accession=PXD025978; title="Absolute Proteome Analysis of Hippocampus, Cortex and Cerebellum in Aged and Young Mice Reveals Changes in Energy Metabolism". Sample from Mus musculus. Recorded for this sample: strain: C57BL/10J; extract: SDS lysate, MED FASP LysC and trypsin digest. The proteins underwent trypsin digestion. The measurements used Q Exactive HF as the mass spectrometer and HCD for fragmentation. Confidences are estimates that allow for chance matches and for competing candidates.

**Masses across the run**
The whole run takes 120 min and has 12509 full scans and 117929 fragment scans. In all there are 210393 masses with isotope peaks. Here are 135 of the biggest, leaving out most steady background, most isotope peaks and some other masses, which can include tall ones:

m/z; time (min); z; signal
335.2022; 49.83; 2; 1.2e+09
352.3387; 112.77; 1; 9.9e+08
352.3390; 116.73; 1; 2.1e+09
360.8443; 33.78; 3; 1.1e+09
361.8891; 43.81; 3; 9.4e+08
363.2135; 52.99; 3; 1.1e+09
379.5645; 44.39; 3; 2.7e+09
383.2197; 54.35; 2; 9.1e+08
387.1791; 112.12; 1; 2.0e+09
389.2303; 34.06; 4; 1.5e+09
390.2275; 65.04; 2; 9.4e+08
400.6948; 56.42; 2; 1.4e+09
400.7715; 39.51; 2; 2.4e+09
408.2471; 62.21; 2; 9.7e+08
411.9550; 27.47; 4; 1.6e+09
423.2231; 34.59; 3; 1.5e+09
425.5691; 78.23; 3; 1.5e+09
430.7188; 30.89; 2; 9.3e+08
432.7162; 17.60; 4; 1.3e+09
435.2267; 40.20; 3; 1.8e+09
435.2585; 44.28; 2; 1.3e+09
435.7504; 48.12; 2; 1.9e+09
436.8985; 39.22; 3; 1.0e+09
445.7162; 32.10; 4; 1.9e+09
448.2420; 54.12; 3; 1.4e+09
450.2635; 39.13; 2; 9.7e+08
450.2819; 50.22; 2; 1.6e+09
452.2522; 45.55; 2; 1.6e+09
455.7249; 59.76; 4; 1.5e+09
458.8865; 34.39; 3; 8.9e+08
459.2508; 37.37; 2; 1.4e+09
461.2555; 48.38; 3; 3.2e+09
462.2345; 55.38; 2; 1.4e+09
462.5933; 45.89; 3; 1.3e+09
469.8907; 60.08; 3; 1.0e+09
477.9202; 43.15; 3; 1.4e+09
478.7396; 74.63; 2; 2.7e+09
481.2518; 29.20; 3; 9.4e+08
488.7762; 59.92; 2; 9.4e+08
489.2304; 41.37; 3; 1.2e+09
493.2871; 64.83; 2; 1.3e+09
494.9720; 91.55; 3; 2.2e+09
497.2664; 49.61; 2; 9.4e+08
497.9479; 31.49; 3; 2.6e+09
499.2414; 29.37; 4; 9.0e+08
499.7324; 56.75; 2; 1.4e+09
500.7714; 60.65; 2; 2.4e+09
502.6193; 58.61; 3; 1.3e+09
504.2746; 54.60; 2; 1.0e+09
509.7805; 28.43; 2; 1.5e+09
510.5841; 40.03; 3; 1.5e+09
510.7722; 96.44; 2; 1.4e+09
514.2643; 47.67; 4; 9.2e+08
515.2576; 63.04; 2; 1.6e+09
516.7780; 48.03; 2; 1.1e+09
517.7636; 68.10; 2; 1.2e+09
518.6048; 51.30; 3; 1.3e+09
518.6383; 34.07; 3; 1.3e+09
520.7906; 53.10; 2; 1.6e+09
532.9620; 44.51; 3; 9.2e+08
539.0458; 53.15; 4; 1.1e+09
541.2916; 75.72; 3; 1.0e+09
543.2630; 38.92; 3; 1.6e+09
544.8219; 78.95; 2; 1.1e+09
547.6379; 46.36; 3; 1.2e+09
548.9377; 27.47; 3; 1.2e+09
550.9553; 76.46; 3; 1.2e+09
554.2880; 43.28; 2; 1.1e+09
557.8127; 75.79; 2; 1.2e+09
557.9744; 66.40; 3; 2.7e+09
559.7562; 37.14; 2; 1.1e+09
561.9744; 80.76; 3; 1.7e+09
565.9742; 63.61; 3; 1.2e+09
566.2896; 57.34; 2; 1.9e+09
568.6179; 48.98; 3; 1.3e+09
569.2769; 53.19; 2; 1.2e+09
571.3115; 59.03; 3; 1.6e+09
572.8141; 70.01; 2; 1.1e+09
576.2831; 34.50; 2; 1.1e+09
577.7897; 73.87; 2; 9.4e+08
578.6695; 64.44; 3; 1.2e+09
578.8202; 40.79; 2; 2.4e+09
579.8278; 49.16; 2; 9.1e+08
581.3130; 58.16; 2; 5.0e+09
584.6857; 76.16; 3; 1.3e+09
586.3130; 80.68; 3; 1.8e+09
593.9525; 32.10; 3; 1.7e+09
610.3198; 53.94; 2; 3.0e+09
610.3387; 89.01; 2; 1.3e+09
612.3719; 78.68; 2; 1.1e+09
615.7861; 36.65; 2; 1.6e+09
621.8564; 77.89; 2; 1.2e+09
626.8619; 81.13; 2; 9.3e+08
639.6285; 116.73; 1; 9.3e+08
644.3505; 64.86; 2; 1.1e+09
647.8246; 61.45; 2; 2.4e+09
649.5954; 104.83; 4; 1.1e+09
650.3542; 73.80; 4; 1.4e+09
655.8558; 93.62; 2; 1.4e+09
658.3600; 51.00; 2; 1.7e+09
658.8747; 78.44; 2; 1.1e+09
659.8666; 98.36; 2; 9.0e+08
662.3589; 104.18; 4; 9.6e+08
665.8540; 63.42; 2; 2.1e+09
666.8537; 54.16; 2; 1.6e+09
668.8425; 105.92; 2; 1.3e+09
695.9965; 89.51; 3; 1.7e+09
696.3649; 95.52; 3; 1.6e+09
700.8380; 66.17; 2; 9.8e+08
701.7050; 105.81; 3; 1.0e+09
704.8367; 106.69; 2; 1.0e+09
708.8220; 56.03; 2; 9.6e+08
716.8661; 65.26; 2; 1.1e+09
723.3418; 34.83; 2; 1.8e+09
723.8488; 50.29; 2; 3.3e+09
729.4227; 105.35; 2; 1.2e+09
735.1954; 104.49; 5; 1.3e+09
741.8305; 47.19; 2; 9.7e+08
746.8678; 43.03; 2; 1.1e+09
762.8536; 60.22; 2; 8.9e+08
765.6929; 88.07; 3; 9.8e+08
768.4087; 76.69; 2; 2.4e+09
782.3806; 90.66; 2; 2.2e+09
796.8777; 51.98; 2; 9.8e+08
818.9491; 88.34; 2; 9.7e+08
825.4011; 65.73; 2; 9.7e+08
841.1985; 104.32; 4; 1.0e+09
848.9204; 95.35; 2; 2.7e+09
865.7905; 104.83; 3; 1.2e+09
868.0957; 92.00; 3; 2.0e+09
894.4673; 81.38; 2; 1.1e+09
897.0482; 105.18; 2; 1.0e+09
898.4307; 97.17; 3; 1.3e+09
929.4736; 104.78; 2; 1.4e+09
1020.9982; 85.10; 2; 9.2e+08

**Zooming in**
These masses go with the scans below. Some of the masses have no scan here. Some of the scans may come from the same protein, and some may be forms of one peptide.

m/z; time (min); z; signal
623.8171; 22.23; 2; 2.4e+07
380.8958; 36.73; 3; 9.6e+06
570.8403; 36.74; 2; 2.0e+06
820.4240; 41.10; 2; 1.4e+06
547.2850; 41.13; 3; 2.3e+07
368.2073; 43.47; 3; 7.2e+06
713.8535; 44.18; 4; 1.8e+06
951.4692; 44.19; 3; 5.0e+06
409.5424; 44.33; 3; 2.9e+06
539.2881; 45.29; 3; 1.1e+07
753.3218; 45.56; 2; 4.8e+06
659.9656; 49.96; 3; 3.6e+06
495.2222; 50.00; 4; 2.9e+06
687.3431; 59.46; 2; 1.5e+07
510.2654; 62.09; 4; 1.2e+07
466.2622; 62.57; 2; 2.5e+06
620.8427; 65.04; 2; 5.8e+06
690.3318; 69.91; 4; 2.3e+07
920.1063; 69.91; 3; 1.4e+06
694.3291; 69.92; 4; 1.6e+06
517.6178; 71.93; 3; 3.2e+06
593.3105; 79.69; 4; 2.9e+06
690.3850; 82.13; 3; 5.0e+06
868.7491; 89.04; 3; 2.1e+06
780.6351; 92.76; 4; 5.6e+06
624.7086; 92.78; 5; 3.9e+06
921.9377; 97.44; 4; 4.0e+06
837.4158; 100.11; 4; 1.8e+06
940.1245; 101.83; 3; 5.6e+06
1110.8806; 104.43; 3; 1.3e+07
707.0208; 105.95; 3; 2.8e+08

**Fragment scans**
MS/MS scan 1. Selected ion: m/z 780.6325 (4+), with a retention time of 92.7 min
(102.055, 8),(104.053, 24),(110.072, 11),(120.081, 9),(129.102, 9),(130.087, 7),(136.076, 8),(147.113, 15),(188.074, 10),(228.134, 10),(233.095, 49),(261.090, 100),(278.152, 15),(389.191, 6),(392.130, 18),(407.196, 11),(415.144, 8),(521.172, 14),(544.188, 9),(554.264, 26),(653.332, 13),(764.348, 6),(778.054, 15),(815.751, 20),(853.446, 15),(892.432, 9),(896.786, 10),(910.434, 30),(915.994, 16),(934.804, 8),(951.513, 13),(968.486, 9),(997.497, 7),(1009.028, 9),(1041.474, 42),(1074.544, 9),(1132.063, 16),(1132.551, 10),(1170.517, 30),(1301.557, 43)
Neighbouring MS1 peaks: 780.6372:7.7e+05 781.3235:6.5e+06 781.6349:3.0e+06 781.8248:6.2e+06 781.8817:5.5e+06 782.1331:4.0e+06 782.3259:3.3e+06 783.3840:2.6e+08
Sequences that fit:
1. ESTDEILGRSTFEEEGREVADITHALSK	90%
Source protein: Rab3 GTPase-activating protein catalytic subunit (Rab3gap1, Q80UJ7)
Identified fragments: 102.055 a1, 110.072 imm H, 120.081 imm F, 129.102 y1-H2O, 130.087 y1-NH3, 147.113 y1, 415.144 b4-H2O, 544.188 b5-H2O, 778.054 y21+++, 815.751 y22+++, 853.446 y23+++, 934.804 y25+++, 968.486 y26+++, 997.497 y27+++
Another precursor seems to contribute: MEMEMEQVFEMK, 2+, precursor 781.32. Ions: 261.090 b2, 278.152 y2, 392.130 b3, 407.196 y3, 521.172 b4, 554.264 y4, 653.332 y5, 910.434 y7, 1041.474 y8, 1170.517 y9, 1301.557 y10

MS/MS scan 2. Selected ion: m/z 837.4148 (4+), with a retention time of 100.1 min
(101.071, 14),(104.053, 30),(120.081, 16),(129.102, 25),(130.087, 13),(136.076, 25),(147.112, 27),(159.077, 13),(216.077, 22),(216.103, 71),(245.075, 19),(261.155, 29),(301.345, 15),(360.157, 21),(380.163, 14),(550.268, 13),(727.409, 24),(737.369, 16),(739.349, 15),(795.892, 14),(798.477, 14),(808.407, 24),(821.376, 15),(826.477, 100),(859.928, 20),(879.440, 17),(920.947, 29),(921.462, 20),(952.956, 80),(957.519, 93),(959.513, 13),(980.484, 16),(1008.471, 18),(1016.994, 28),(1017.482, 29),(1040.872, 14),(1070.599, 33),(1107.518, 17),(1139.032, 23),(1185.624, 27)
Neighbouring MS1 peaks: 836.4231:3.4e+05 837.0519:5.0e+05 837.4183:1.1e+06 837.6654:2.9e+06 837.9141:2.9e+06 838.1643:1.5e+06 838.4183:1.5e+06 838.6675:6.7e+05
Sequences that fit:
1. DAGIRTLVMLDEQGEQLERIEEGM(ox)DQINK	90%
Source protein: Synaptosomal-associated protein 25 (Snap25, P60879)
Identified fragments: 101.071 imm Q, 104.053 imm M, 129.102 y1-H2O, 130.087 y1-NH3, 147.112 y1, 159.077 a2, 245.075 int. DE, 261.155 y2, 360.157 int. MLD, 727.409 b7, 739.349 y12++, 795.892 y13++, 798.477 a8, 821.376 y7, 826.477 b8, 859.928 y14++, 952.956 y16++, 957.519 b9, 1008.471 y17-NH3++, 1016.994 y17++, 1070.599 b10, 1139.032 y19++, 1185.624 b11

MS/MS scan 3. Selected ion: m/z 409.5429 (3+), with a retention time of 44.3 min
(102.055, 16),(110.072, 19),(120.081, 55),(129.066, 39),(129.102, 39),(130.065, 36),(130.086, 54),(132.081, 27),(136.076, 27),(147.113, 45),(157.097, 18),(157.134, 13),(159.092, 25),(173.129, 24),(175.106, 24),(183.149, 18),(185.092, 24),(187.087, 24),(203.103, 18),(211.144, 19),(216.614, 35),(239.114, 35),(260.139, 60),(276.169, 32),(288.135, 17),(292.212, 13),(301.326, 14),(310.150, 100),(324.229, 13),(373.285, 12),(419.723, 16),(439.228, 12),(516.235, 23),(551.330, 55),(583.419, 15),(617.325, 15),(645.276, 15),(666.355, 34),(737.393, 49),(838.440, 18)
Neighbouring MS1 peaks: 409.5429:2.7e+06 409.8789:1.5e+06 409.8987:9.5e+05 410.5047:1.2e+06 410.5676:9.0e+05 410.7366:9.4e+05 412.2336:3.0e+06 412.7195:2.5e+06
Sequences that fit:
1. TWTTADFRTK	99%
Source protein: A-kinase anchor protein 8-like (Akap8l, Q9R0L7)
Identified fragments: 120.081 imm F, 129.102 y1-H2O, 130.086 y1-NH3, 147.113 y1, 159.092 imm W, 175.106 int. TT-CO, 185.092 int. TT-H2O, 203.103 int. TT, 260.139 a2, 276.169 y4++, 288.135 b2, 419.723 y7++, 551.330 y4, 666.355 y5, 737.393 y6, 838.440 y7

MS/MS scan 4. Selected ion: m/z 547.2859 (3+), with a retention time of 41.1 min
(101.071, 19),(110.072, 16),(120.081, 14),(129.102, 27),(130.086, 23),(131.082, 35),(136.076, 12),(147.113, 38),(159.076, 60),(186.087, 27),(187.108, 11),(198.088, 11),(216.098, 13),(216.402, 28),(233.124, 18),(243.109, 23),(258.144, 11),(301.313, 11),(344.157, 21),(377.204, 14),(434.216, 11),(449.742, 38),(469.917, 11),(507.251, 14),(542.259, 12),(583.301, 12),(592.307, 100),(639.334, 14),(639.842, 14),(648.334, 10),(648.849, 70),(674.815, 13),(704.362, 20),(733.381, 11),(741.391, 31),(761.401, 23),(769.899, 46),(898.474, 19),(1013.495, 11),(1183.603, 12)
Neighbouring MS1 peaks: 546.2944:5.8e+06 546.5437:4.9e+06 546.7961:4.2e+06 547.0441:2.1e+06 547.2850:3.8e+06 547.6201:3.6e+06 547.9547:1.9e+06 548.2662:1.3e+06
Sequences that fit:
1. TGGQLGLDHLRDTEK	99%
Source protein: Rab3 GTPase-activating protein catalytic subunit (Rab3gap1, Q80UJ7)
Identified fragments: 101.071 imm Q, 110.072 imm H, 129.102 y1-H2O, 130.086 y1-NH3, 131.082 a2, 147.113 y1, 159.076 b2, 186.087 int. GQ, 198.088 b3-H2O, 216.098 b3, 243.109 int. GGQ, 258.144 y2-H2O, 344.157 b4, 377.204 y3, 449.742 y7++, 507.251 y8++, 583.301 y10-H2O++, 592.307 y10++, 639.842 y11-H2O++, 648.334 y5, 648.849 y11++, 704.362 y12-NH3++, 741.391 y13++, 769.899 y14++, 898.474 y7, 1013.495 y8, 1183.603 y10

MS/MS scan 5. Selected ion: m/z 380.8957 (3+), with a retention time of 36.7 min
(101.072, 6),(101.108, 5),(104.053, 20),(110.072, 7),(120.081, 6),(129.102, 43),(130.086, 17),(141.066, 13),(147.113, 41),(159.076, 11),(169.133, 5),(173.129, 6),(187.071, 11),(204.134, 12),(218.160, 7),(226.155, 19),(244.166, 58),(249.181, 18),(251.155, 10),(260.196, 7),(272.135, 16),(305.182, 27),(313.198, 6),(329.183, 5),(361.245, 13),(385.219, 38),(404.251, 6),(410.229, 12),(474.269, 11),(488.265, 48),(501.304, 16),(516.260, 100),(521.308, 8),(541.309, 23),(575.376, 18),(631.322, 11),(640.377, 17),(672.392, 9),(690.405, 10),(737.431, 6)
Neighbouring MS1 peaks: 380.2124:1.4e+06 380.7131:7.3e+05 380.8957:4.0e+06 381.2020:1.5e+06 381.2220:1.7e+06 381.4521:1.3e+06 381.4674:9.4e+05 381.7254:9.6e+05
Sequences that fit:
1. VGRVIDPVTGK	99%
Source protein: Small ribosomal subunit protein uS17m (Mrps17, Q9CQE3)
Identified fragments: 101.108 imm K, 129.102 a2, 130.086 y1-NH3, 147.113 y1, 204.134 y2, 251.155 y5++, 305.182 y3, 313.198 b3, 404.251 y4, 501.304 y5, 521.308 y10++, 640.377 b6, 737.431 b7

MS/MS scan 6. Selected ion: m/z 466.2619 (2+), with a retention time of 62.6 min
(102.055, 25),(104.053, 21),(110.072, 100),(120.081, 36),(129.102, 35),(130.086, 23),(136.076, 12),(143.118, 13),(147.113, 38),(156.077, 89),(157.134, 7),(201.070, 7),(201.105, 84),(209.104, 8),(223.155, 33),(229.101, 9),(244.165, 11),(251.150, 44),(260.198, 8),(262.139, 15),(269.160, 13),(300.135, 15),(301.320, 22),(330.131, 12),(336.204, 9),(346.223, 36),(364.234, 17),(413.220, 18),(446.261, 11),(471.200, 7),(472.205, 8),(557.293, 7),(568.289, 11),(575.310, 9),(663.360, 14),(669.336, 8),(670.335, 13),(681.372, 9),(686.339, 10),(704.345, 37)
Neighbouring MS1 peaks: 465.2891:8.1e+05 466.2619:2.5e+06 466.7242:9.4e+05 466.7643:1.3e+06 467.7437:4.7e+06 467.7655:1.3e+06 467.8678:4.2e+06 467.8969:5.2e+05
Sequences that fit:
1. HLLPCVIH	95%
Source protein: Rab3 GTPase-activating protein catalytic subunit (Rab3gap1, Q80UJ7)
Identified fragments: 110.072 imm H, 156.077 y1, 201.070 int. PC, 223.155 a2, 251.150 b2, 269.160 y2, 300.135 int. PCV, 346.223 b3-H2O, 364.234 b3, 413.220 int. LPCV, 568.289 y5, 663.360 b6, 681.372 y6

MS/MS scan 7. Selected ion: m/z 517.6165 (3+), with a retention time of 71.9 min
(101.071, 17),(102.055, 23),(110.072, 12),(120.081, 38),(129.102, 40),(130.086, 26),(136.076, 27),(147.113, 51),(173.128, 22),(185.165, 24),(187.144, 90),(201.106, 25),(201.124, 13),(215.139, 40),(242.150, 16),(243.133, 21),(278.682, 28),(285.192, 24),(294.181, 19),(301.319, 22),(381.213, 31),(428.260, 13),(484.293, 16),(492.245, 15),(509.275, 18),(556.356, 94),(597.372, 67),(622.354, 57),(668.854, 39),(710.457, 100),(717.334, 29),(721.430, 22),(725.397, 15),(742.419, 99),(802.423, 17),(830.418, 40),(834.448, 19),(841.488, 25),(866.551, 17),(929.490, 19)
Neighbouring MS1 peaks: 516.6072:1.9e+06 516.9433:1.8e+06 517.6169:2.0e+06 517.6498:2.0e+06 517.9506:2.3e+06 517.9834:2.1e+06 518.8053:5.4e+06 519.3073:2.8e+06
Sequences that fit:
1. TLQRDCLVLQSFK	99%
Source protein: Phosphatidylinositol 4-phosphate 5-kinase type-1 alpha (Pip5k1a, P70182)
Identified fragments: 101.071 imm Q, 120.081 imm F, 129.102 y1-H2O, 130.086 y1-NH3, 147.113 y1, 187.144 a2, 215.139 b2, 242.150 int. LQ, 294.181 y2, 381.213 y3, 492.245 y4-NH3, 509.275 y4, 622.354 y5, 668.854 y11++, 717.334 b6, 721.430 y6, 725.397 y12++, 802.423 a7, 830.418 b7, 929.490 b8
Another precursor seems to contribute: DVRILLVGEPRVGK, 3+, precursor 517.65. Ions: 556.356 y5, 597.372 b5, 710.457 b6, 742.419 y7, 841.488 y8, 866.551 b8

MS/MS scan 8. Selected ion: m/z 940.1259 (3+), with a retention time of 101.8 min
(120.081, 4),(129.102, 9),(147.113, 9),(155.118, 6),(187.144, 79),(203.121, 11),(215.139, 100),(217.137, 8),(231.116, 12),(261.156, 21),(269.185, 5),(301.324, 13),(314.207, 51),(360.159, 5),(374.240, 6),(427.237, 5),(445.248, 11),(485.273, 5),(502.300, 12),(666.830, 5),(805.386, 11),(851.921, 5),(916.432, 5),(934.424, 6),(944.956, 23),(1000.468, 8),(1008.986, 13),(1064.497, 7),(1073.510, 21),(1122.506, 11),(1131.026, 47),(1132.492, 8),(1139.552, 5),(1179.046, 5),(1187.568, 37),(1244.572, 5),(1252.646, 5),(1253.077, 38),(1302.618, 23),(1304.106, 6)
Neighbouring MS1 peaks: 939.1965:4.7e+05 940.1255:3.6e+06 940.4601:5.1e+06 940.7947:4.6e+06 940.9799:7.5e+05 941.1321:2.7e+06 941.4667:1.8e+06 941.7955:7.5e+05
Sequences that fit:
1. TLVMLDEQGEQLERIEEGMDQINK	99%
Source protein: Synaptosomal-associated protein 25 (Snap25, P60879)
Identified fragments: 129.102 y1-H2O, 147.113 y1, 187.144 a2, 203.121 int. VM-CO, 215.139 b2, 231.116 int. VM, 261.156 y2, 314.207 b3, 360.159 int. MLD, 374.240 y3, 427.237 b4-H2O, 445.248 b4, 485.273 y4-NH3, 502.300 y4, 666.830 y11++, 805.386 y7, 851.921 y14++, 934.424 y8, 944.956 y16++, 1000.468 y17-NH3++, 1008.986 y17++, 1064.497 y18-H2O++, 1073.510 y18++, 1122.506 y19-NH3++, 1131.026 y19++, 1179.046 y20-NH3++, 1187.568 y20++, 1244.572 b11, 1253.077 y21++, 1302.618 y22++

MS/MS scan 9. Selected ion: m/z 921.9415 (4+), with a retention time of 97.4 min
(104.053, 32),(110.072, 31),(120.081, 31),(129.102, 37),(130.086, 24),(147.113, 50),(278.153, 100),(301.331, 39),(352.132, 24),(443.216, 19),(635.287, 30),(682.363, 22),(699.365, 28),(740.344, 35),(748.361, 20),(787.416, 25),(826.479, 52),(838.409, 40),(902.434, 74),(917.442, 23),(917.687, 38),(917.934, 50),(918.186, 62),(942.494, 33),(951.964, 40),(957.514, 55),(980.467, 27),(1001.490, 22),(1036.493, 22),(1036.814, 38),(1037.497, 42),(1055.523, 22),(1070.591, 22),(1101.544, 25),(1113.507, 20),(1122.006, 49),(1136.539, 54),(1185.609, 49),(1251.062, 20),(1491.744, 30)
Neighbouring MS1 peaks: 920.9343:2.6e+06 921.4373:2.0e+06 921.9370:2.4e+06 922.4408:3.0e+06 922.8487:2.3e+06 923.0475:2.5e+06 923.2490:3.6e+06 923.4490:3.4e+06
Sequences that fit:
1. DAGIRTLVMLDEQGEQLDRVEEGMNHINQDMK	90%
Source protein: a variant or close relative of Synaptosomal-associated protein 25 (Snap25, P60879)
Identified fragments: 104.053 imm M, 110.072 imm H, 129.102 y1-H2O, 130.086 y1-NH3, 147.113 y1, 278.153 y2, 443.216 y7++, 635.287 y5, 748.361 y6, 826.479 b8, 917.442 precursor-H2O++++, 917.687 precursor-NH3++++, 917.934 precursor-NH3++++ M+1, 918.186 precursor-NH3++++ M+2, 957.514 b9, 1055.523 b28+++, 1070.591 b10, 1113.507 y19-NH3++, 1122.006 y19++, 1136.539 b30+++, 1185.609 b11

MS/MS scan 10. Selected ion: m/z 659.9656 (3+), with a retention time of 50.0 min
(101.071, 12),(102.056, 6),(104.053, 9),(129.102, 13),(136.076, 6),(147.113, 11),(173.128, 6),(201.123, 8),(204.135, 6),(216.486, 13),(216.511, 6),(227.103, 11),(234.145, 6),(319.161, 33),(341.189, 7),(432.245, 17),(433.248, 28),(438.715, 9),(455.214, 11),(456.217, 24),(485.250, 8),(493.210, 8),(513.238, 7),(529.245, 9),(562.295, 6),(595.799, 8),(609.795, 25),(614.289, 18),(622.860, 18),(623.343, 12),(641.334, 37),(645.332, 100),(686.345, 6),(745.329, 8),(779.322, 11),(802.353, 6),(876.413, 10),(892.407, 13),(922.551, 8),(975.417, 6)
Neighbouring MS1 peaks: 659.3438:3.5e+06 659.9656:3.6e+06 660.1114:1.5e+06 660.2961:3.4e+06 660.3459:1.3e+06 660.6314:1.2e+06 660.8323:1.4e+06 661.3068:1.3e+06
Sequences that fit:
1. YRTFYEDEMGSHLDSK	90%
Source protein: A-kinase anchor protein 8-like (Akap8l, Q9R0L7)
Identified fragments: 102.056 imm E, 104.053 imm M, 129.102 y1-H2O, 136.076 imm Y, 147.113 y1, 234.145 y2, 686.345 y6, 779.322 y13++, 975.417 b7

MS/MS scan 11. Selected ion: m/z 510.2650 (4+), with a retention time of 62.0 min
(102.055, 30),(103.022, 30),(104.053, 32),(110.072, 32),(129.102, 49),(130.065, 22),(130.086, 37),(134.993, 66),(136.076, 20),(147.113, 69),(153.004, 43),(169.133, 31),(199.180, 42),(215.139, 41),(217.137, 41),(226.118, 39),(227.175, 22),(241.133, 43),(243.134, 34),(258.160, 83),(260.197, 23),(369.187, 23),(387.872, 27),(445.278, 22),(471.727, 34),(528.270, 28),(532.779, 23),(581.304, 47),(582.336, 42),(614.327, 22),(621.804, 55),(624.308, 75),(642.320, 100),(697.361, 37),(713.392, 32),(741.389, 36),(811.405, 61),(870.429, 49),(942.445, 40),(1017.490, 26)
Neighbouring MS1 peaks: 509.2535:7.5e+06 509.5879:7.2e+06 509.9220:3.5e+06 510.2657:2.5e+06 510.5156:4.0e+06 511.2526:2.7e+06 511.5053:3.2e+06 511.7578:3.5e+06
Sequences that fit:
1. KADNPQCLLGDFVTEFLK	60%
2. another sequence or form	40%
Source protein: Rab3 GTPase-activating protein catalytic subunit (Rab3gap1, Q80UJ7), if the peptide is right
Identified fragments: 102.055 imm E, 129.102 y1-H2O, 130.086 y1-NH3, 147.113 y1, 260.197 y2, 528.270 y9++, 870.429 b8

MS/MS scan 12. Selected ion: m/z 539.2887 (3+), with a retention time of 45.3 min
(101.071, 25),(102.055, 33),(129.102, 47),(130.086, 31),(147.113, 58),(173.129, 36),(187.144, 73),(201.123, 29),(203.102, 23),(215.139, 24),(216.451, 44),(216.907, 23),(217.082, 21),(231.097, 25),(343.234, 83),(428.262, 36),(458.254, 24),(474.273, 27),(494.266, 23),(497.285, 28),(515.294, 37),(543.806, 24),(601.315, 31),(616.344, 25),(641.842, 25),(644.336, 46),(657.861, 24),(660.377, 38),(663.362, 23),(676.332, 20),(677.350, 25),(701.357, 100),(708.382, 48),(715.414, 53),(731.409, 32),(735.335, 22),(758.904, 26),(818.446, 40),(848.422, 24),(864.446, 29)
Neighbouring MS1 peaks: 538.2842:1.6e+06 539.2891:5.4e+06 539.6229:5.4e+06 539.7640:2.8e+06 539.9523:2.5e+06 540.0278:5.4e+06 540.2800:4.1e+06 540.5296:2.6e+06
Sequences that fit:
1. RATVSEGPSASVMPVK	99%
Source protein: Phosphatidylinositol 4-phosphate 5-kinase type-1 alpha (Pip5k1a, P70182)
Identified fragments: 102.055 imm E, 129.102 y1-H2O, 130.086 y1-NH3, 147.113 y1, 173.129 int. TV-CO, 201.123 int. TV, 217.082 int. SE, 343.234 y3, 428.262 b4, 458.254 y9++, 474.273 y4, 497.285 b5-H2O, 515.294 b5, 616.344 a6, 644.336 b6, 660.377 y6, 701.357 b7, 731.409 y7, 818.446 y8

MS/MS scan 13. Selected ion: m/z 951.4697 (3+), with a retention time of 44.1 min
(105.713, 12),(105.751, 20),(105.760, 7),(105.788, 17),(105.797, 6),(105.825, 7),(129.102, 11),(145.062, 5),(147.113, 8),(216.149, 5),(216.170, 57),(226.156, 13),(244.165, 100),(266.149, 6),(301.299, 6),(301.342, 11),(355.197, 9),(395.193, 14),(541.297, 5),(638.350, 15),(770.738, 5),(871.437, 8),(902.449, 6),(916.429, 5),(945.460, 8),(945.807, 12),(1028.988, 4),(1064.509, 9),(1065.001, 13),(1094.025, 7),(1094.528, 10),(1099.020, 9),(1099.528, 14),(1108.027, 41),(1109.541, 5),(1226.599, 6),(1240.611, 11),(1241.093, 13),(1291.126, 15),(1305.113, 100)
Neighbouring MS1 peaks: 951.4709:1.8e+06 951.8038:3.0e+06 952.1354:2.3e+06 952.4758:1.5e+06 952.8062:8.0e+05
Sequences that fit:
1. (ac)-AENGESSGPPRPSRGPAAAPGAASPPAEPK	90%
Source protein: Ubiquilin-2 (Ubqln2, Q9QZM0)
Identified fragments: 129.102 y1-H2O, 145.062 int. SG, 147.113 y1, 226.156 y2-H2O, 244.165 y2, 266.149 int. PPA, 355.197 y3-H2O, 395.193 int. PPAE, 541.297 y5, 638.350 y6, 916.429 b19++, 945.460 precursor-H2O+++, 1028.988 b22++, 1064.509 b23++, 1099.020 b24-H2O++, 1099.528 b24-H2O++ M+1, 1108.027 b24++, 1305.113 b28++

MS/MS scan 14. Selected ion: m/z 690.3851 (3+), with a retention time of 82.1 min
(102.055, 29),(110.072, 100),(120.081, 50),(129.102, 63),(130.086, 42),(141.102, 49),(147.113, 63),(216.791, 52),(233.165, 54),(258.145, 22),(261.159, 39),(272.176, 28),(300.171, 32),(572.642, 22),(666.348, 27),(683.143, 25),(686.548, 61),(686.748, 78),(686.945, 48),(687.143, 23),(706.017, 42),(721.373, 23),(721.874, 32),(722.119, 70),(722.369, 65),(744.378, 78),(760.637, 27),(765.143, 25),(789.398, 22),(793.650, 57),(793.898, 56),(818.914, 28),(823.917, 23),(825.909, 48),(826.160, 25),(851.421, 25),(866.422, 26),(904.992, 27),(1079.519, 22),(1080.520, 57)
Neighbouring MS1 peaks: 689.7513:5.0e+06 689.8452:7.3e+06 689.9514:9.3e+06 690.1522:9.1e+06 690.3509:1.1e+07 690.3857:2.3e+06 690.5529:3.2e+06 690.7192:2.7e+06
Sequences that fit:
1. LFVNAQRAAAVALPEEELK	60%
2. another sequence or form	40%
Source protein: Rab3 GTPase-activating protein catalytic subunit (Rab3gap1, Q80UJ7), if the peptide is right
Identified fragments: 102.055 imm E, 120.081 imm F, 129.102 y1-H2O, 130.086 y1-NH3, 147.113 y1, 233.165 a2, 261.159 b2, 744.378 y6, 904.992 y17++

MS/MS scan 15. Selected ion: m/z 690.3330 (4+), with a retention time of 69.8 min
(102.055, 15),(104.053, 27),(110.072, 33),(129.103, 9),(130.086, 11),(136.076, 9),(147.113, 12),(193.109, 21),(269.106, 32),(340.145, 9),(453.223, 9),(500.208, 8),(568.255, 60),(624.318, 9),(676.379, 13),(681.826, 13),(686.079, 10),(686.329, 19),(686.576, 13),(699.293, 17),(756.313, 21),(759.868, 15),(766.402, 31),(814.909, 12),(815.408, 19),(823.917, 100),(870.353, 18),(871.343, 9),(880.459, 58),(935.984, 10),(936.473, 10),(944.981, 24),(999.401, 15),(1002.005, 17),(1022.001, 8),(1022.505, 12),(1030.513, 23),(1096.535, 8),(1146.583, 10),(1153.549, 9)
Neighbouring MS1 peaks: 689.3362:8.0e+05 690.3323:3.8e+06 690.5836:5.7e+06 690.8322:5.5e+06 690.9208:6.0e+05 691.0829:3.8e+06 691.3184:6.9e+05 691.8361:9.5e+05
Sequences that fit:
1. HMALDMGNEIDTQNRQIDRIMEK	99%
Source protein: Synaptosomal-associated protein 25 (Snap25, P60879)
Identified fragments: 102.055 imm E, 104.053 imm M, 110.072 imm H, 129.103 y1-H2O, 130.086 y1-NH3, 147.113 y1, 269.106 b2, 340.145 b3, 453.223 b4, 500.208 b9++, 568.255 b5, 676.379 y5, 686.079 precursor-NH3++++, 686.329 precursor-NH3++++ M+1, 686.576 precursor-NH3++++ M+2, 699.293 b6, 756.313 b7, 766.402 y12++, 814.909 y13-H2O++, 815.408 y13-NH3++, 823.917 y13++, 870.353 b8, 880.459 y14++, 935.984 y15-H2O++, 936.473 y15-NH3++, 944.981 y15++, 999.401 b9, 1002.005 y16++, 1022.001 y17-NH3++, 1022.505 y17-NH3++ M+1, 1030.513 y17++, 1153.549 y19++

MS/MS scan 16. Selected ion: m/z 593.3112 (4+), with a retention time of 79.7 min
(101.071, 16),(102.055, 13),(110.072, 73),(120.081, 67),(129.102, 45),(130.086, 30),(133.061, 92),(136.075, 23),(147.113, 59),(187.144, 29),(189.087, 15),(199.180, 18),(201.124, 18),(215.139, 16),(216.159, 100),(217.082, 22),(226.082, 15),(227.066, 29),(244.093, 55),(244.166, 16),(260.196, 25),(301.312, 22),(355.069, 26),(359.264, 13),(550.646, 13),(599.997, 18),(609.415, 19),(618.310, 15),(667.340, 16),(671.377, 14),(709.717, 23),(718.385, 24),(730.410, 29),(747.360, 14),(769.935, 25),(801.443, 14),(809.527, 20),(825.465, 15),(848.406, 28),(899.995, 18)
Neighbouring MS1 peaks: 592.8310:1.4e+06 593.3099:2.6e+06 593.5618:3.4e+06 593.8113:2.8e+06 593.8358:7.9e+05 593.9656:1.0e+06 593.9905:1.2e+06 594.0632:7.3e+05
Sequences that fit:
1. DQDTLMQHGIHDGLTVHLVIK	90%
Source protein: Ubiquilin-2 (Ubqln2, Q9QZM0)
Identified fragments: 101.071 imm Q, 110.072 imm H, 129.102 y1-H2O, 130.086 y1-NH3, 147.113 y1, 226.082 b2-H2O, 227.066 b2-NH3, 244.093 b2, 260.196 y2, 359.264 y3, 599.997 y16+++, 609.415 y5, 671.377 y18+++, 709.717 y19+++, 769.935 y14++, 809.527 y7, 825.465 y15-NH3++

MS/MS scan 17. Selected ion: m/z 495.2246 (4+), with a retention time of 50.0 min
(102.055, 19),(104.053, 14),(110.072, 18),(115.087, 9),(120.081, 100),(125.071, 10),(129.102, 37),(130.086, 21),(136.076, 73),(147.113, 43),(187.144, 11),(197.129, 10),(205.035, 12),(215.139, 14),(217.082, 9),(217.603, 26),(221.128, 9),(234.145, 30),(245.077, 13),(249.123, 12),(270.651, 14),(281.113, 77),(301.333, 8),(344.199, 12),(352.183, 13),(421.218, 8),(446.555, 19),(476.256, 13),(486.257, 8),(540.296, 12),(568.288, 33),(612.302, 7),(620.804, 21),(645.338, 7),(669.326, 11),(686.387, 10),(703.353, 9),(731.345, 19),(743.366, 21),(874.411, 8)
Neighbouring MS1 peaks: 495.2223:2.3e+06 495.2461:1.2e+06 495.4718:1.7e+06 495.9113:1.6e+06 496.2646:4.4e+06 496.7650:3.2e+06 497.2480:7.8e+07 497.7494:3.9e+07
Sequences that fit:
1. YRTFYEDEMGSHLDSK	90%
Source protein: A-kinase anchor protein 8-like (Akap8l, Q9R0L7)
Identified fragments: 102.055 imm E, 104.053 imm M, 110.072 imm H, 120.081 imm F, 129.102 y1-H2O, 130.086 y1-NH3, 136.076 imm Y, 147.113 y1, 217.082 int. ED-CO, 221.128 int. TF-CO, 234.145 y2, 245.077 int. ED, 249.123 int. TF, 421.218 b3, 540.296 a4, 568.288 b4, 669.326 y6-NH3, 703.353 a5, 731.345 b5, 743.366 y7, 874.411 y8

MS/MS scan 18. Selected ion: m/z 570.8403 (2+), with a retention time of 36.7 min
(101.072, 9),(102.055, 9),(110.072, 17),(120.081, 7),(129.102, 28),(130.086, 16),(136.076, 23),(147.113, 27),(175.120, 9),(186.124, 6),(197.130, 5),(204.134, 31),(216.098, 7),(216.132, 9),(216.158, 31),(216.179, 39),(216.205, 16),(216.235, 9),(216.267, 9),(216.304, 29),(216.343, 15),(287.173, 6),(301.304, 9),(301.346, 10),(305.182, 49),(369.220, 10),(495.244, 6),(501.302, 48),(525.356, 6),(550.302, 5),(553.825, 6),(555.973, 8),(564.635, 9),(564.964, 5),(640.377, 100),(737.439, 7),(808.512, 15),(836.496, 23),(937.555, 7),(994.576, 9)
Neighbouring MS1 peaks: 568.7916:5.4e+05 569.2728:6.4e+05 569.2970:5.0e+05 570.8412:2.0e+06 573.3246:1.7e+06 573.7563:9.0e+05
The same neutral mass as scan 5, in a different charge state and at about the same time. The peaks in common include scan 5's b6, b7, y1, y2, y3 and y5.
Sequences that fit:
1. VGRVIDPVTGK	99%
Source protein: Small ribosomal subunit protein uS17m (Mrps17, Q9CQE3)
Identified fragments: 129.102 a2, 130.086 y1-NH3, 147.113 y1, 186.124 y2-H2O, 197.130 int. PV, 204.134 y2, 287.173 y3-H2O, 305.182 y3, 369.220 b7++, 501.302 y5, 525.356 b5, 640.377 b6, 737.439 b7, 836.496 b8, 937.555 b9, 994.576 b10

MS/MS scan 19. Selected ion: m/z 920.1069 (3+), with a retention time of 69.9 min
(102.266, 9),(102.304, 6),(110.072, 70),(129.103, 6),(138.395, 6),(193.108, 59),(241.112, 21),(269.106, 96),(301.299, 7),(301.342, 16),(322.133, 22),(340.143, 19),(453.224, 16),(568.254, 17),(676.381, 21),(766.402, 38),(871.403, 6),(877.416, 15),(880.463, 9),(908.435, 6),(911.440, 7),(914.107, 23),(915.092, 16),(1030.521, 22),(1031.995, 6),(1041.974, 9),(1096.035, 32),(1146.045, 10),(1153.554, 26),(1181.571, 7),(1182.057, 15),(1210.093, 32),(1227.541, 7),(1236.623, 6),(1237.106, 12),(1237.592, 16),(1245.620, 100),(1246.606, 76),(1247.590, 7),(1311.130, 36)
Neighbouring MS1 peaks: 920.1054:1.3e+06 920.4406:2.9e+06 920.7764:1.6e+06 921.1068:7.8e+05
Same neutral mass as scan 15, in a different charge state and at about the same time. Shared peaks include scan 15's b3, b4, b5, y5, y12++, y14++, y17++ and y19++.
Sequences that fit:
1. HMALDMGNEIDTQNRQIDRIMEK	90%
Source protein: Synaptosomal-associated protein 25 (Snap25, P60879)
Identified fragments: 110.072 imm H, 129.103 y1-H2O, 241.112 a2, 269.106 b2, 322.133 b3-H2O, 340.143 b3, 453.224 b4, 568.254 b5, 676.381 y5, 766.402 y12++, 880.463 y14++, 914.107 precursor-H2O+++, 1030.521 y17++, 1041.974 b18++, 1096.035 y18++, 1153.554 y19++, 1210.093 y20++, 1236.623 y21-H2O++, 1237.106 y21-NH3++, 1245.620 y21++, 1311.130 y22++

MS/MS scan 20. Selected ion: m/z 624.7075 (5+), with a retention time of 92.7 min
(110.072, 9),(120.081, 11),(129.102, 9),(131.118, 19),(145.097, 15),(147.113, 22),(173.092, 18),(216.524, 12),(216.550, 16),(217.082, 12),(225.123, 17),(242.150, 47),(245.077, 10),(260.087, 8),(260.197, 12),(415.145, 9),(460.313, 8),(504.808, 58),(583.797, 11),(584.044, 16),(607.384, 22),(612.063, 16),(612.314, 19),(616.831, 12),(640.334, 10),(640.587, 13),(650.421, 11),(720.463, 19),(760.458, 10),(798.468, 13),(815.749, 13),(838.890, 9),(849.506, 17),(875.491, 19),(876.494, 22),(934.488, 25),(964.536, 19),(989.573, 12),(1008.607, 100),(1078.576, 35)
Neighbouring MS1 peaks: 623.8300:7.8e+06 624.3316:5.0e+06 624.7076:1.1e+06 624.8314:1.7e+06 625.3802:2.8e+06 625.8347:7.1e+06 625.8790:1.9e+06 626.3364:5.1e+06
Sequences that fit:
1. ESTDEILGRSTFEEEGREVADITHALSK	60%
2. another sequence or form	40%
Source protein: Rab3 GTPase-activating protein catalytic subunit (Rab3gap1, Q80UJ7), if the peptide is right
Identified fragments: 110.072 imm H, 120.081 imm F, 129.102 y1-H2O, 147.113 y1, 217.082 b2, 415.145 b4-H2O, 583.797 y11-NH3++, 815.749 y22+++

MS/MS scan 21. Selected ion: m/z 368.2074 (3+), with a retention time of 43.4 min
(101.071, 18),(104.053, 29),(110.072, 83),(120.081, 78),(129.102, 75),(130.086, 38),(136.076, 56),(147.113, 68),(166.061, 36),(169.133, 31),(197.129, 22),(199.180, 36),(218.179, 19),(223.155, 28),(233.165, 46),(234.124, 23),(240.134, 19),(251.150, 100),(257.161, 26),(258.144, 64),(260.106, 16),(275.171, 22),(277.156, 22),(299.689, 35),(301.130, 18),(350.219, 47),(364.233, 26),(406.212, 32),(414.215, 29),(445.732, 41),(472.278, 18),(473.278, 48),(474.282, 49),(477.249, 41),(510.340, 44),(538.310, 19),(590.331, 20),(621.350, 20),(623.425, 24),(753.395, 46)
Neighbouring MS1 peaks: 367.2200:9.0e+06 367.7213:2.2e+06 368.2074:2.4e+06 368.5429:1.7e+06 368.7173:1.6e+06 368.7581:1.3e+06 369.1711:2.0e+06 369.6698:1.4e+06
Sequences that fit:
1. VLHYLAMQK	99%
Source protein: Rab3 GTPase-activating protein catalytic subunit (Rab3gap1, Q80UJ7)
Identified fragments: 101.071 imm Q, 104.053 imm M, 110.072 imm H, 129.102 y1-H2O, 130.086 y1-NH3, 136.076 imm Y, 147.113 y1, 257.161 y2-H2O, 258.144 y2-NH3, 275.171 y2, 350.219 b3, 406.212 y3, 414.215 int. LHY, 445.732 y7++, 477.249 y4, 590.331 y5, 753.395 y6

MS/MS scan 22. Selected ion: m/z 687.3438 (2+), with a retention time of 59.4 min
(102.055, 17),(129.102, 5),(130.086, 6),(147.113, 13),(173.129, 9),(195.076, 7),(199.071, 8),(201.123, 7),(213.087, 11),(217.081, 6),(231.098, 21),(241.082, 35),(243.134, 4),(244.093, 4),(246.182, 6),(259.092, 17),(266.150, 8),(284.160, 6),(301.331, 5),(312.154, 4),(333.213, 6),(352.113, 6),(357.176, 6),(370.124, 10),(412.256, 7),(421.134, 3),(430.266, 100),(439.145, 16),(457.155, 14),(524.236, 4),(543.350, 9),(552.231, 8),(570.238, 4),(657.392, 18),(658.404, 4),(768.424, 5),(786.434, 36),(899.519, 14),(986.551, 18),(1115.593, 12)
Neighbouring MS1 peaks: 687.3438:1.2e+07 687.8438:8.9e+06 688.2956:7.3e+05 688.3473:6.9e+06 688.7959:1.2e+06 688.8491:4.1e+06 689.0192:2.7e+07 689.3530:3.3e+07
Sequences that fit:
1. EEESLENIPSVK	99%
Source protein: Rab3 GTPase-activating protein catalytic subunit (Rab3gap1, Q80UJ7)
Identified fragments: 102.055 a1, 129.102 y1-H2O, 130.086 y1-NH3, 147.113 y1, 173.129 int. SL-CO, 199.071 int. ES-H2O, 201.123 int. SL, 217.081 int. ES, 231.098 a2, 241.082 b2-H2O, 243.134 int. LE, 244.093 int. EN, 246.182 y2, 259.092 b2, 266.150 int. PSV-H2O, 284.160 int. PSV, 333.213 y3, 357.176 int. LEN, 370.124 b3-H2O, 412.256 y4-H2O, 430.266 y4, 457.155 b4-H2O, 543.350 y5, 570.238 b5-H2O, 657.392 y6, 768.424 y7-H2O, 786.434 y7, 899.519 y8, 986.551 y9, 1115.593 y10

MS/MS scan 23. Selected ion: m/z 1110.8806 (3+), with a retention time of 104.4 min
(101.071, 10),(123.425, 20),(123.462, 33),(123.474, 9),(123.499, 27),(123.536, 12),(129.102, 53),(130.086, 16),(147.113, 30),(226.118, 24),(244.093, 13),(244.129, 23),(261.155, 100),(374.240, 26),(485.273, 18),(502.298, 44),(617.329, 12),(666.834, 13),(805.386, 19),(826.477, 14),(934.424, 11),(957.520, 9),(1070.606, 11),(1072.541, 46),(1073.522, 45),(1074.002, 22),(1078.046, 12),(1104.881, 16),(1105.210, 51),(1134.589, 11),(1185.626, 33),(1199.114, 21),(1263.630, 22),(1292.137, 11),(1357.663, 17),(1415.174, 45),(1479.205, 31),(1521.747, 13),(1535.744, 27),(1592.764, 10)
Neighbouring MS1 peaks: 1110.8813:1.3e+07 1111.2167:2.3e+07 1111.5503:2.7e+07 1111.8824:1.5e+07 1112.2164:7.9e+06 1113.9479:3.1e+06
Compared with scan 2, the neutral mass is about 16.01 Da lighter. Recurring here: that scan's b8, b9, b10, b11, y1 and y2.
Sequences that fit:
1. DAGIRTLVMLDEQGEQLERIEEGMDQINK	99%
Source protein: Synaptosomal-associated protein 25 (Snap25, P60879)
Identified fragments: 101.071 imm Q, 129.102 y1-H2O, 130.086 y1-NH3, 147.113 y1, 244.093 b3, 244.129 y2-NH3, 261.155 y2, 374.240 y3, 485.273 y4-NH3, 502.298 y4, 617.329 y5, 666.834 y11++, 805.386 y7, 826.477 b8, 934.424 y8, 957.520 b9, 1070.606 b10, 1072.541 y28+++, 1078.046 b19++, 1104.881 precursor-H2O+++, 1105.210 precursor-NH3+++, 1134.589 b20++, 1185.626 b11, 1199.114 b21++, 1263.630 b22++, 1292.137 b23++, 1357.663 b24++, 1415.174 b25++, 1479.205 b26++, 1535.744 b27++, 1592.764 b28++

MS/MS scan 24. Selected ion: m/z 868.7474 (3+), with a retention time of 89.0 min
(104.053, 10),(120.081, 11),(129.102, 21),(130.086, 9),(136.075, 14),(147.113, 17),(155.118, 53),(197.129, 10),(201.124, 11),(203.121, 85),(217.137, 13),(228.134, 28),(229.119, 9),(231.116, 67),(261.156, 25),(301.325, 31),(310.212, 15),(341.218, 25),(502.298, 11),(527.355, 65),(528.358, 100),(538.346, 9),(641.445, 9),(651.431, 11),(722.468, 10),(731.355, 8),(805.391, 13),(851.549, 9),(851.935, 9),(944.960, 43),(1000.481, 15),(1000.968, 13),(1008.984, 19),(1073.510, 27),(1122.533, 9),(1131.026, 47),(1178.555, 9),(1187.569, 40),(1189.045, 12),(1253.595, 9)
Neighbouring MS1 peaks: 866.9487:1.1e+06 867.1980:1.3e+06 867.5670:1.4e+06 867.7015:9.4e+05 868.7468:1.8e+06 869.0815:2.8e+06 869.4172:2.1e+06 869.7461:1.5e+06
Against scan 8, this peptide measures about 214.14 Da lighter. Shared peaks include scan 8's y4, y7, y14++, y16++, y17++, y18++, y19++ and y20++. Shifted by that mass: that scan's b4 to 231.116 (b2 here).
Sequences that fit:
1. VMLDEQGEQLERIEEGMDQINK	99%
Source protein: Synaptosomal-associated protein 25 (Snap25, P60879)
Identified fragments: 104.053 imm M, 129.102 y1-H2O, 130.086 y1-NH3, 147.113 y1, 201.124 int. LD-CO, 203.121 a2, 228.134 int. IN, 229.119 int. LD, 231.116 b2, 261.156 y2, 502.298 y4, 731.355 y12++, 805.391 y7, 851.935 y14++, 944.960 y16++, 1000.481 y17-NH3++, 1008.984 y17++, 1073.510 y18++, 1131.026 y19++, 1178.555 y20-H2O++, 1187.569 y20++

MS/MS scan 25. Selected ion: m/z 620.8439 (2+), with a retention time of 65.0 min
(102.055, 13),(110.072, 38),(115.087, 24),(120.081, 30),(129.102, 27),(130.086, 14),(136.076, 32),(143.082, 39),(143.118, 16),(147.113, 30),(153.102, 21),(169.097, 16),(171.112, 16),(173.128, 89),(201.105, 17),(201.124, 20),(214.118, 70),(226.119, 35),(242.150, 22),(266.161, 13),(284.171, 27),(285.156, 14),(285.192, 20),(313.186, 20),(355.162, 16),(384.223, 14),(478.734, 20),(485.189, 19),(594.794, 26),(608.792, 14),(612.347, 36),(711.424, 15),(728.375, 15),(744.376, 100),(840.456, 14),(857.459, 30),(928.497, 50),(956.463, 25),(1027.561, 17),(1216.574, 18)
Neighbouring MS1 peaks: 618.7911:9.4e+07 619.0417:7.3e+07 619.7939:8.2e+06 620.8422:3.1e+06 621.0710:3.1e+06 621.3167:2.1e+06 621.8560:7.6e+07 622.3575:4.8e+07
Sequences that fit:
1. AAAVALPEEELK	99%
Source protein: Rab3 GTPase-activating protein catalytic subunit (Rab3gap1, Q80UJ7)
Identified fragments: 102.055 imm E, 115.087 a2, 129.102 y1-H2O, 130.086 y1-NH3, 143.082 b2, 147.113 y1, 214.118 b3, 242.150 int. AAV, 285.192 a4, 313.186 b4, 384.223 b5, 485.189 int. PEEE, 744.376 y6, 857.459 y7, 928.497 y8, 1027.561 y9

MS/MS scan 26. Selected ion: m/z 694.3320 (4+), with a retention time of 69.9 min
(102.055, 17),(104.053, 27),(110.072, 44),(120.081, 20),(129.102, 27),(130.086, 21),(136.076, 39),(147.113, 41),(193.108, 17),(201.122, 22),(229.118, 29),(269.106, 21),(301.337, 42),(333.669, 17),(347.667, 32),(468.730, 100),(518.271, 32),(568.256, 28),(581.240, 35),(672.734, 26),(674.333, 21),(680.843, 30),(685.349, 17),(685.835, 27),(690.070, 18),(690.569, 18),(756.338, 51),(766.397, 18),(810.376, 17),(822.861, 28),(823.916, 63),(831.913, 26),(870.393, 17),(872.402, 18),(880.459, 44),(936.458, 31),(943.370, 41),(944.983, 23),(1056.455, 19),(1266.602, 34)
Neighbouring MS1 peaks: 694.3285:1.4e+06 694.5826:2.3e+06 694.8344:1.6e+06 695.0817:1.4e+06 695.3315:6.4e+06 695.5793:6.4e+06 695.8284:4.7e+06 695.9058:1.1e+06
Against scan 15, this peptide measures about 16.00 Da heavier. The peaks in common include scan 15's b2, b5, y1, y12++, y13++, y14++ and y15++.
Sequences that fit:
1. HMALDM(ox)GNEIDTQNRQIDRIMEK	90%
Source protein: Synaptosomal-associated protein 25 (Snap25, P60879)
Identified fragments: 102.055 imm E, 104.053 imm M, 110.072 imm H, 129.102 y1-H2O, 130.086 y1-NH3, 147.113 y1, 269.106 b2, 568.256 b5, 690.070 precursor-NH3++++, 766.397 y12++, 823.916 y13++, 880.459 y14++, 936.458 y15-NH3++, 944.983 y15++
Another precursor seems to contribute: DGRDHIIEVVGSSM(ox)PLIGDHQDEDK, 4+, precursor 695.33. Ions: 581.240 b5, 943.370 y8, 1056.455 y9, 1266.602 y11

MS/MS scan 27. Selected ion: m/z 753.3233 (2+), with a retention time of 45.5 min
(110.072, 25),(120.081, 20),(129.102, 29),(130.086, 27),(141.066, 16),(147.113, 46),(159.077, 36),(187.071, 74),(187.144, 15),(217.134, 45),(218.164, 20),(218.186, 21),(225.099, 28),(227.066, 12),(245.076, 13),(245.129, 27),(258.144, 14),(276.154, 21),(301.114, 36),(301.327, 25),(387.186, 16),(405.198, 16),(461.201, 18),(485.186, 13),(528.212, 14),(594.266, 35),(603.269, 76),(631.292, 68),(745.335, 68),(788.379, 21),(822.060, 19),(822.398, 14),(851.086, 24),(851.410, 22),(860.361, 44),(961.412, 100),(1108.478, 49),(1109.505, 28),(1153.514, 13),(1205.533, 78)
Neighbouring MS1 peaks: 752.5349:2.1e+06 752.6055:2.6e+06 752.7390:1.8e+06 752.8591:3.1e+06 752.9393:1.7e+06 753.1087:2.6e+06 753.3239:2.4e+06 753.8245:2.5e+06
Sequences that fit:
1. GENPFTDNPEEEK	99%
Source protein: A-kinase anchor protein 8-like (Akap8l, Q9R0L7)
Identified fragments: 120.081 imm F, 129.102 y1-H2O, 130.086 y1-NH3, 147.113 y1, 159.077 a2, 187.071 b2, 217.134 int. PF-CO, 245.129 int. PF, 258.144 y2-H2O, 276.154 y2, 301.114 b3, 387.186 y3-H2O, 405.198 y3, 461.201 int. PFTD, 485.186 int. PEEE, 528.212 b5-NH3, 594.266 y10-H2O++, 603.269 y10++, 631.292 y5, 745.335 y6, 860.361 y7, 961.412 y8, 1108.478 y9, 1205.533 y10

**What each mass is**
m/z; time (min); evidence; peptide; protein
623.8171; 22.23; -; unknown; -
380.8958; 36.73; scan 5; VGRVIDPVTGK; Mrps17
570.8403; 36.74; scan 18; VGRVIDPVTGK; Mrps17
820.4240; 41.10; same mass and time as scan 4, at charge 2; TGGQLGLDHLRDTEK; Rab3gap1
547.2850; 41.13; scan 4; TGGQLGLDHLRDTEK; Rab3gap1
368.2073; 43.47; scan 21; VLHYLAMQK; Rab3gap1
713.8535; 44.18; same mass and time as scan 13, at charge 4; (ac)-AENGESSGPPRPSRGPAAAPGAASPPAEPK; Ubqln2
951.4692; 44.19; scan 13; (ac)-AENGESSGPPRPSRGPAAAPGAASPPAEPK; Ubqln2
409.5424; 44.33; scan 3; TWTTADFRTK; Akap8l
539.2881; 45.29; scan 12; RATVSEGPSASVMPVK; Pip5k1a
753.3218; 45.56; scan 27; GENPFTDNPEEEK; Akap8l
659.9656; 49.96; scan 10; YRTFYEDEMGSHLDSK; Akap8l
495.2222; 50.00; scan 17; YRTFYEDEMGSHLDSK; Akap8l
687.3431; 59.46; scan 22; EEESLENIPSVK; Rab3gap1
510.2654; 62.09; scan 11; KADNPQCLLGDFVTEFLK (uncertain); Rab3gap1, if the peptide is right
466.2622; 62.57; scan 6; HLLPCVIH; Rab3gap1
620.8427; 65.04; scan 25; AAAVALPEEELK; Rab3gap1
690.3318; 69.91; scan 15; HMALDMGNEIDTQNRQIDRIMEK; Snap25
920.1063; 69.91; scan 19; HMALDMGNEIDTQNRQIDRIMEK; Snap25
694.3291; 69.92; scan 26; HMALDM(ox)GNEIDTQNRQIDRIMEK; Snap25
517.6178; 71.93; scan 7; TLQRDCLVLQSFK; Pip5k1a
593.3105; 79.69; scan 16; DQDTLMQHGIHDGLTVHLVIK; Ubqln2
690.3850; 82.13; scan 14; LFVNAQRAAAVALPEEELK (uncertain); Rab3gap1, if the peptide is right
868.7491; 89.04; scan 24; VMLDEQGEQLERIEEGMDQINK; Snap25
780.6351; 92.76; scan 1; ESTDEILGRSTFEEEGREVADITHALSK; Rab3gap1
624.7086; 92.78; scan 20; ESTDEILGRSTFEEEGREVADITHALSK (uncertain); Rab3gap1, if the peptide is right
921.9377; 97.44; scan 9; DAGIRTLVMLDEQGEQLDRVEEGMNHINQDMK; a variant or close relative of Snap25
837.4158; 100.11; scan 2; DAGIRTLVMLDEQGEQLERIEEGM(ox)DQINK; Snap25
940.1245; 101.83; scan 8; TLVMLDEQGEQLERIEEGMDQINK; Snap25
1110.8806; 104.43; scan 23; DAGIRTLVMLDEQGEQLERIEEGMDQINK; Snap25
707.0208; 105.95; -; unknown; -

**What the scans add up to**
- Scans 1, 4, 6, 21, 22 and 25: 6 peptides of Rab3 GTPase-activating protein catalytic subunit (Rab3gap1, Q80UJ7). These scans cover residues 339-366, 552-566, 764-772, 779-786, 794-805 and 904-915 of its 981 residues. Scans 11, 14 and 20 may belong here too.
- Scans 2, 8, 9, 15, 19, 23, 24 and 26: 5 peptides of Synaptosomal-associated protein 25 (Snap25, P60879) or of its close relatives.
- Scans 3, 10, 17 and 27: 3 peptides of A-kinase anchor protein 8-like (Akap8l, Q9R0L7). These scans cover residues 266-275, 397-412 and 546-558 of its 642 residues.
- Scans 7 and 12: 2 peptides of Phosphatidylinositol 4-phosphate 5-kinase type-1 alpha (Pip5k1a, P70182). These scans cover residues 32-47 and 292-304 of its 546 residues.
- Scans 13 and 16: 2 peptides of Ubiquilin-2 (Ubqln2, Q9QZM0). These scans cover residues 2-31 and 83-103 of its 638 residues.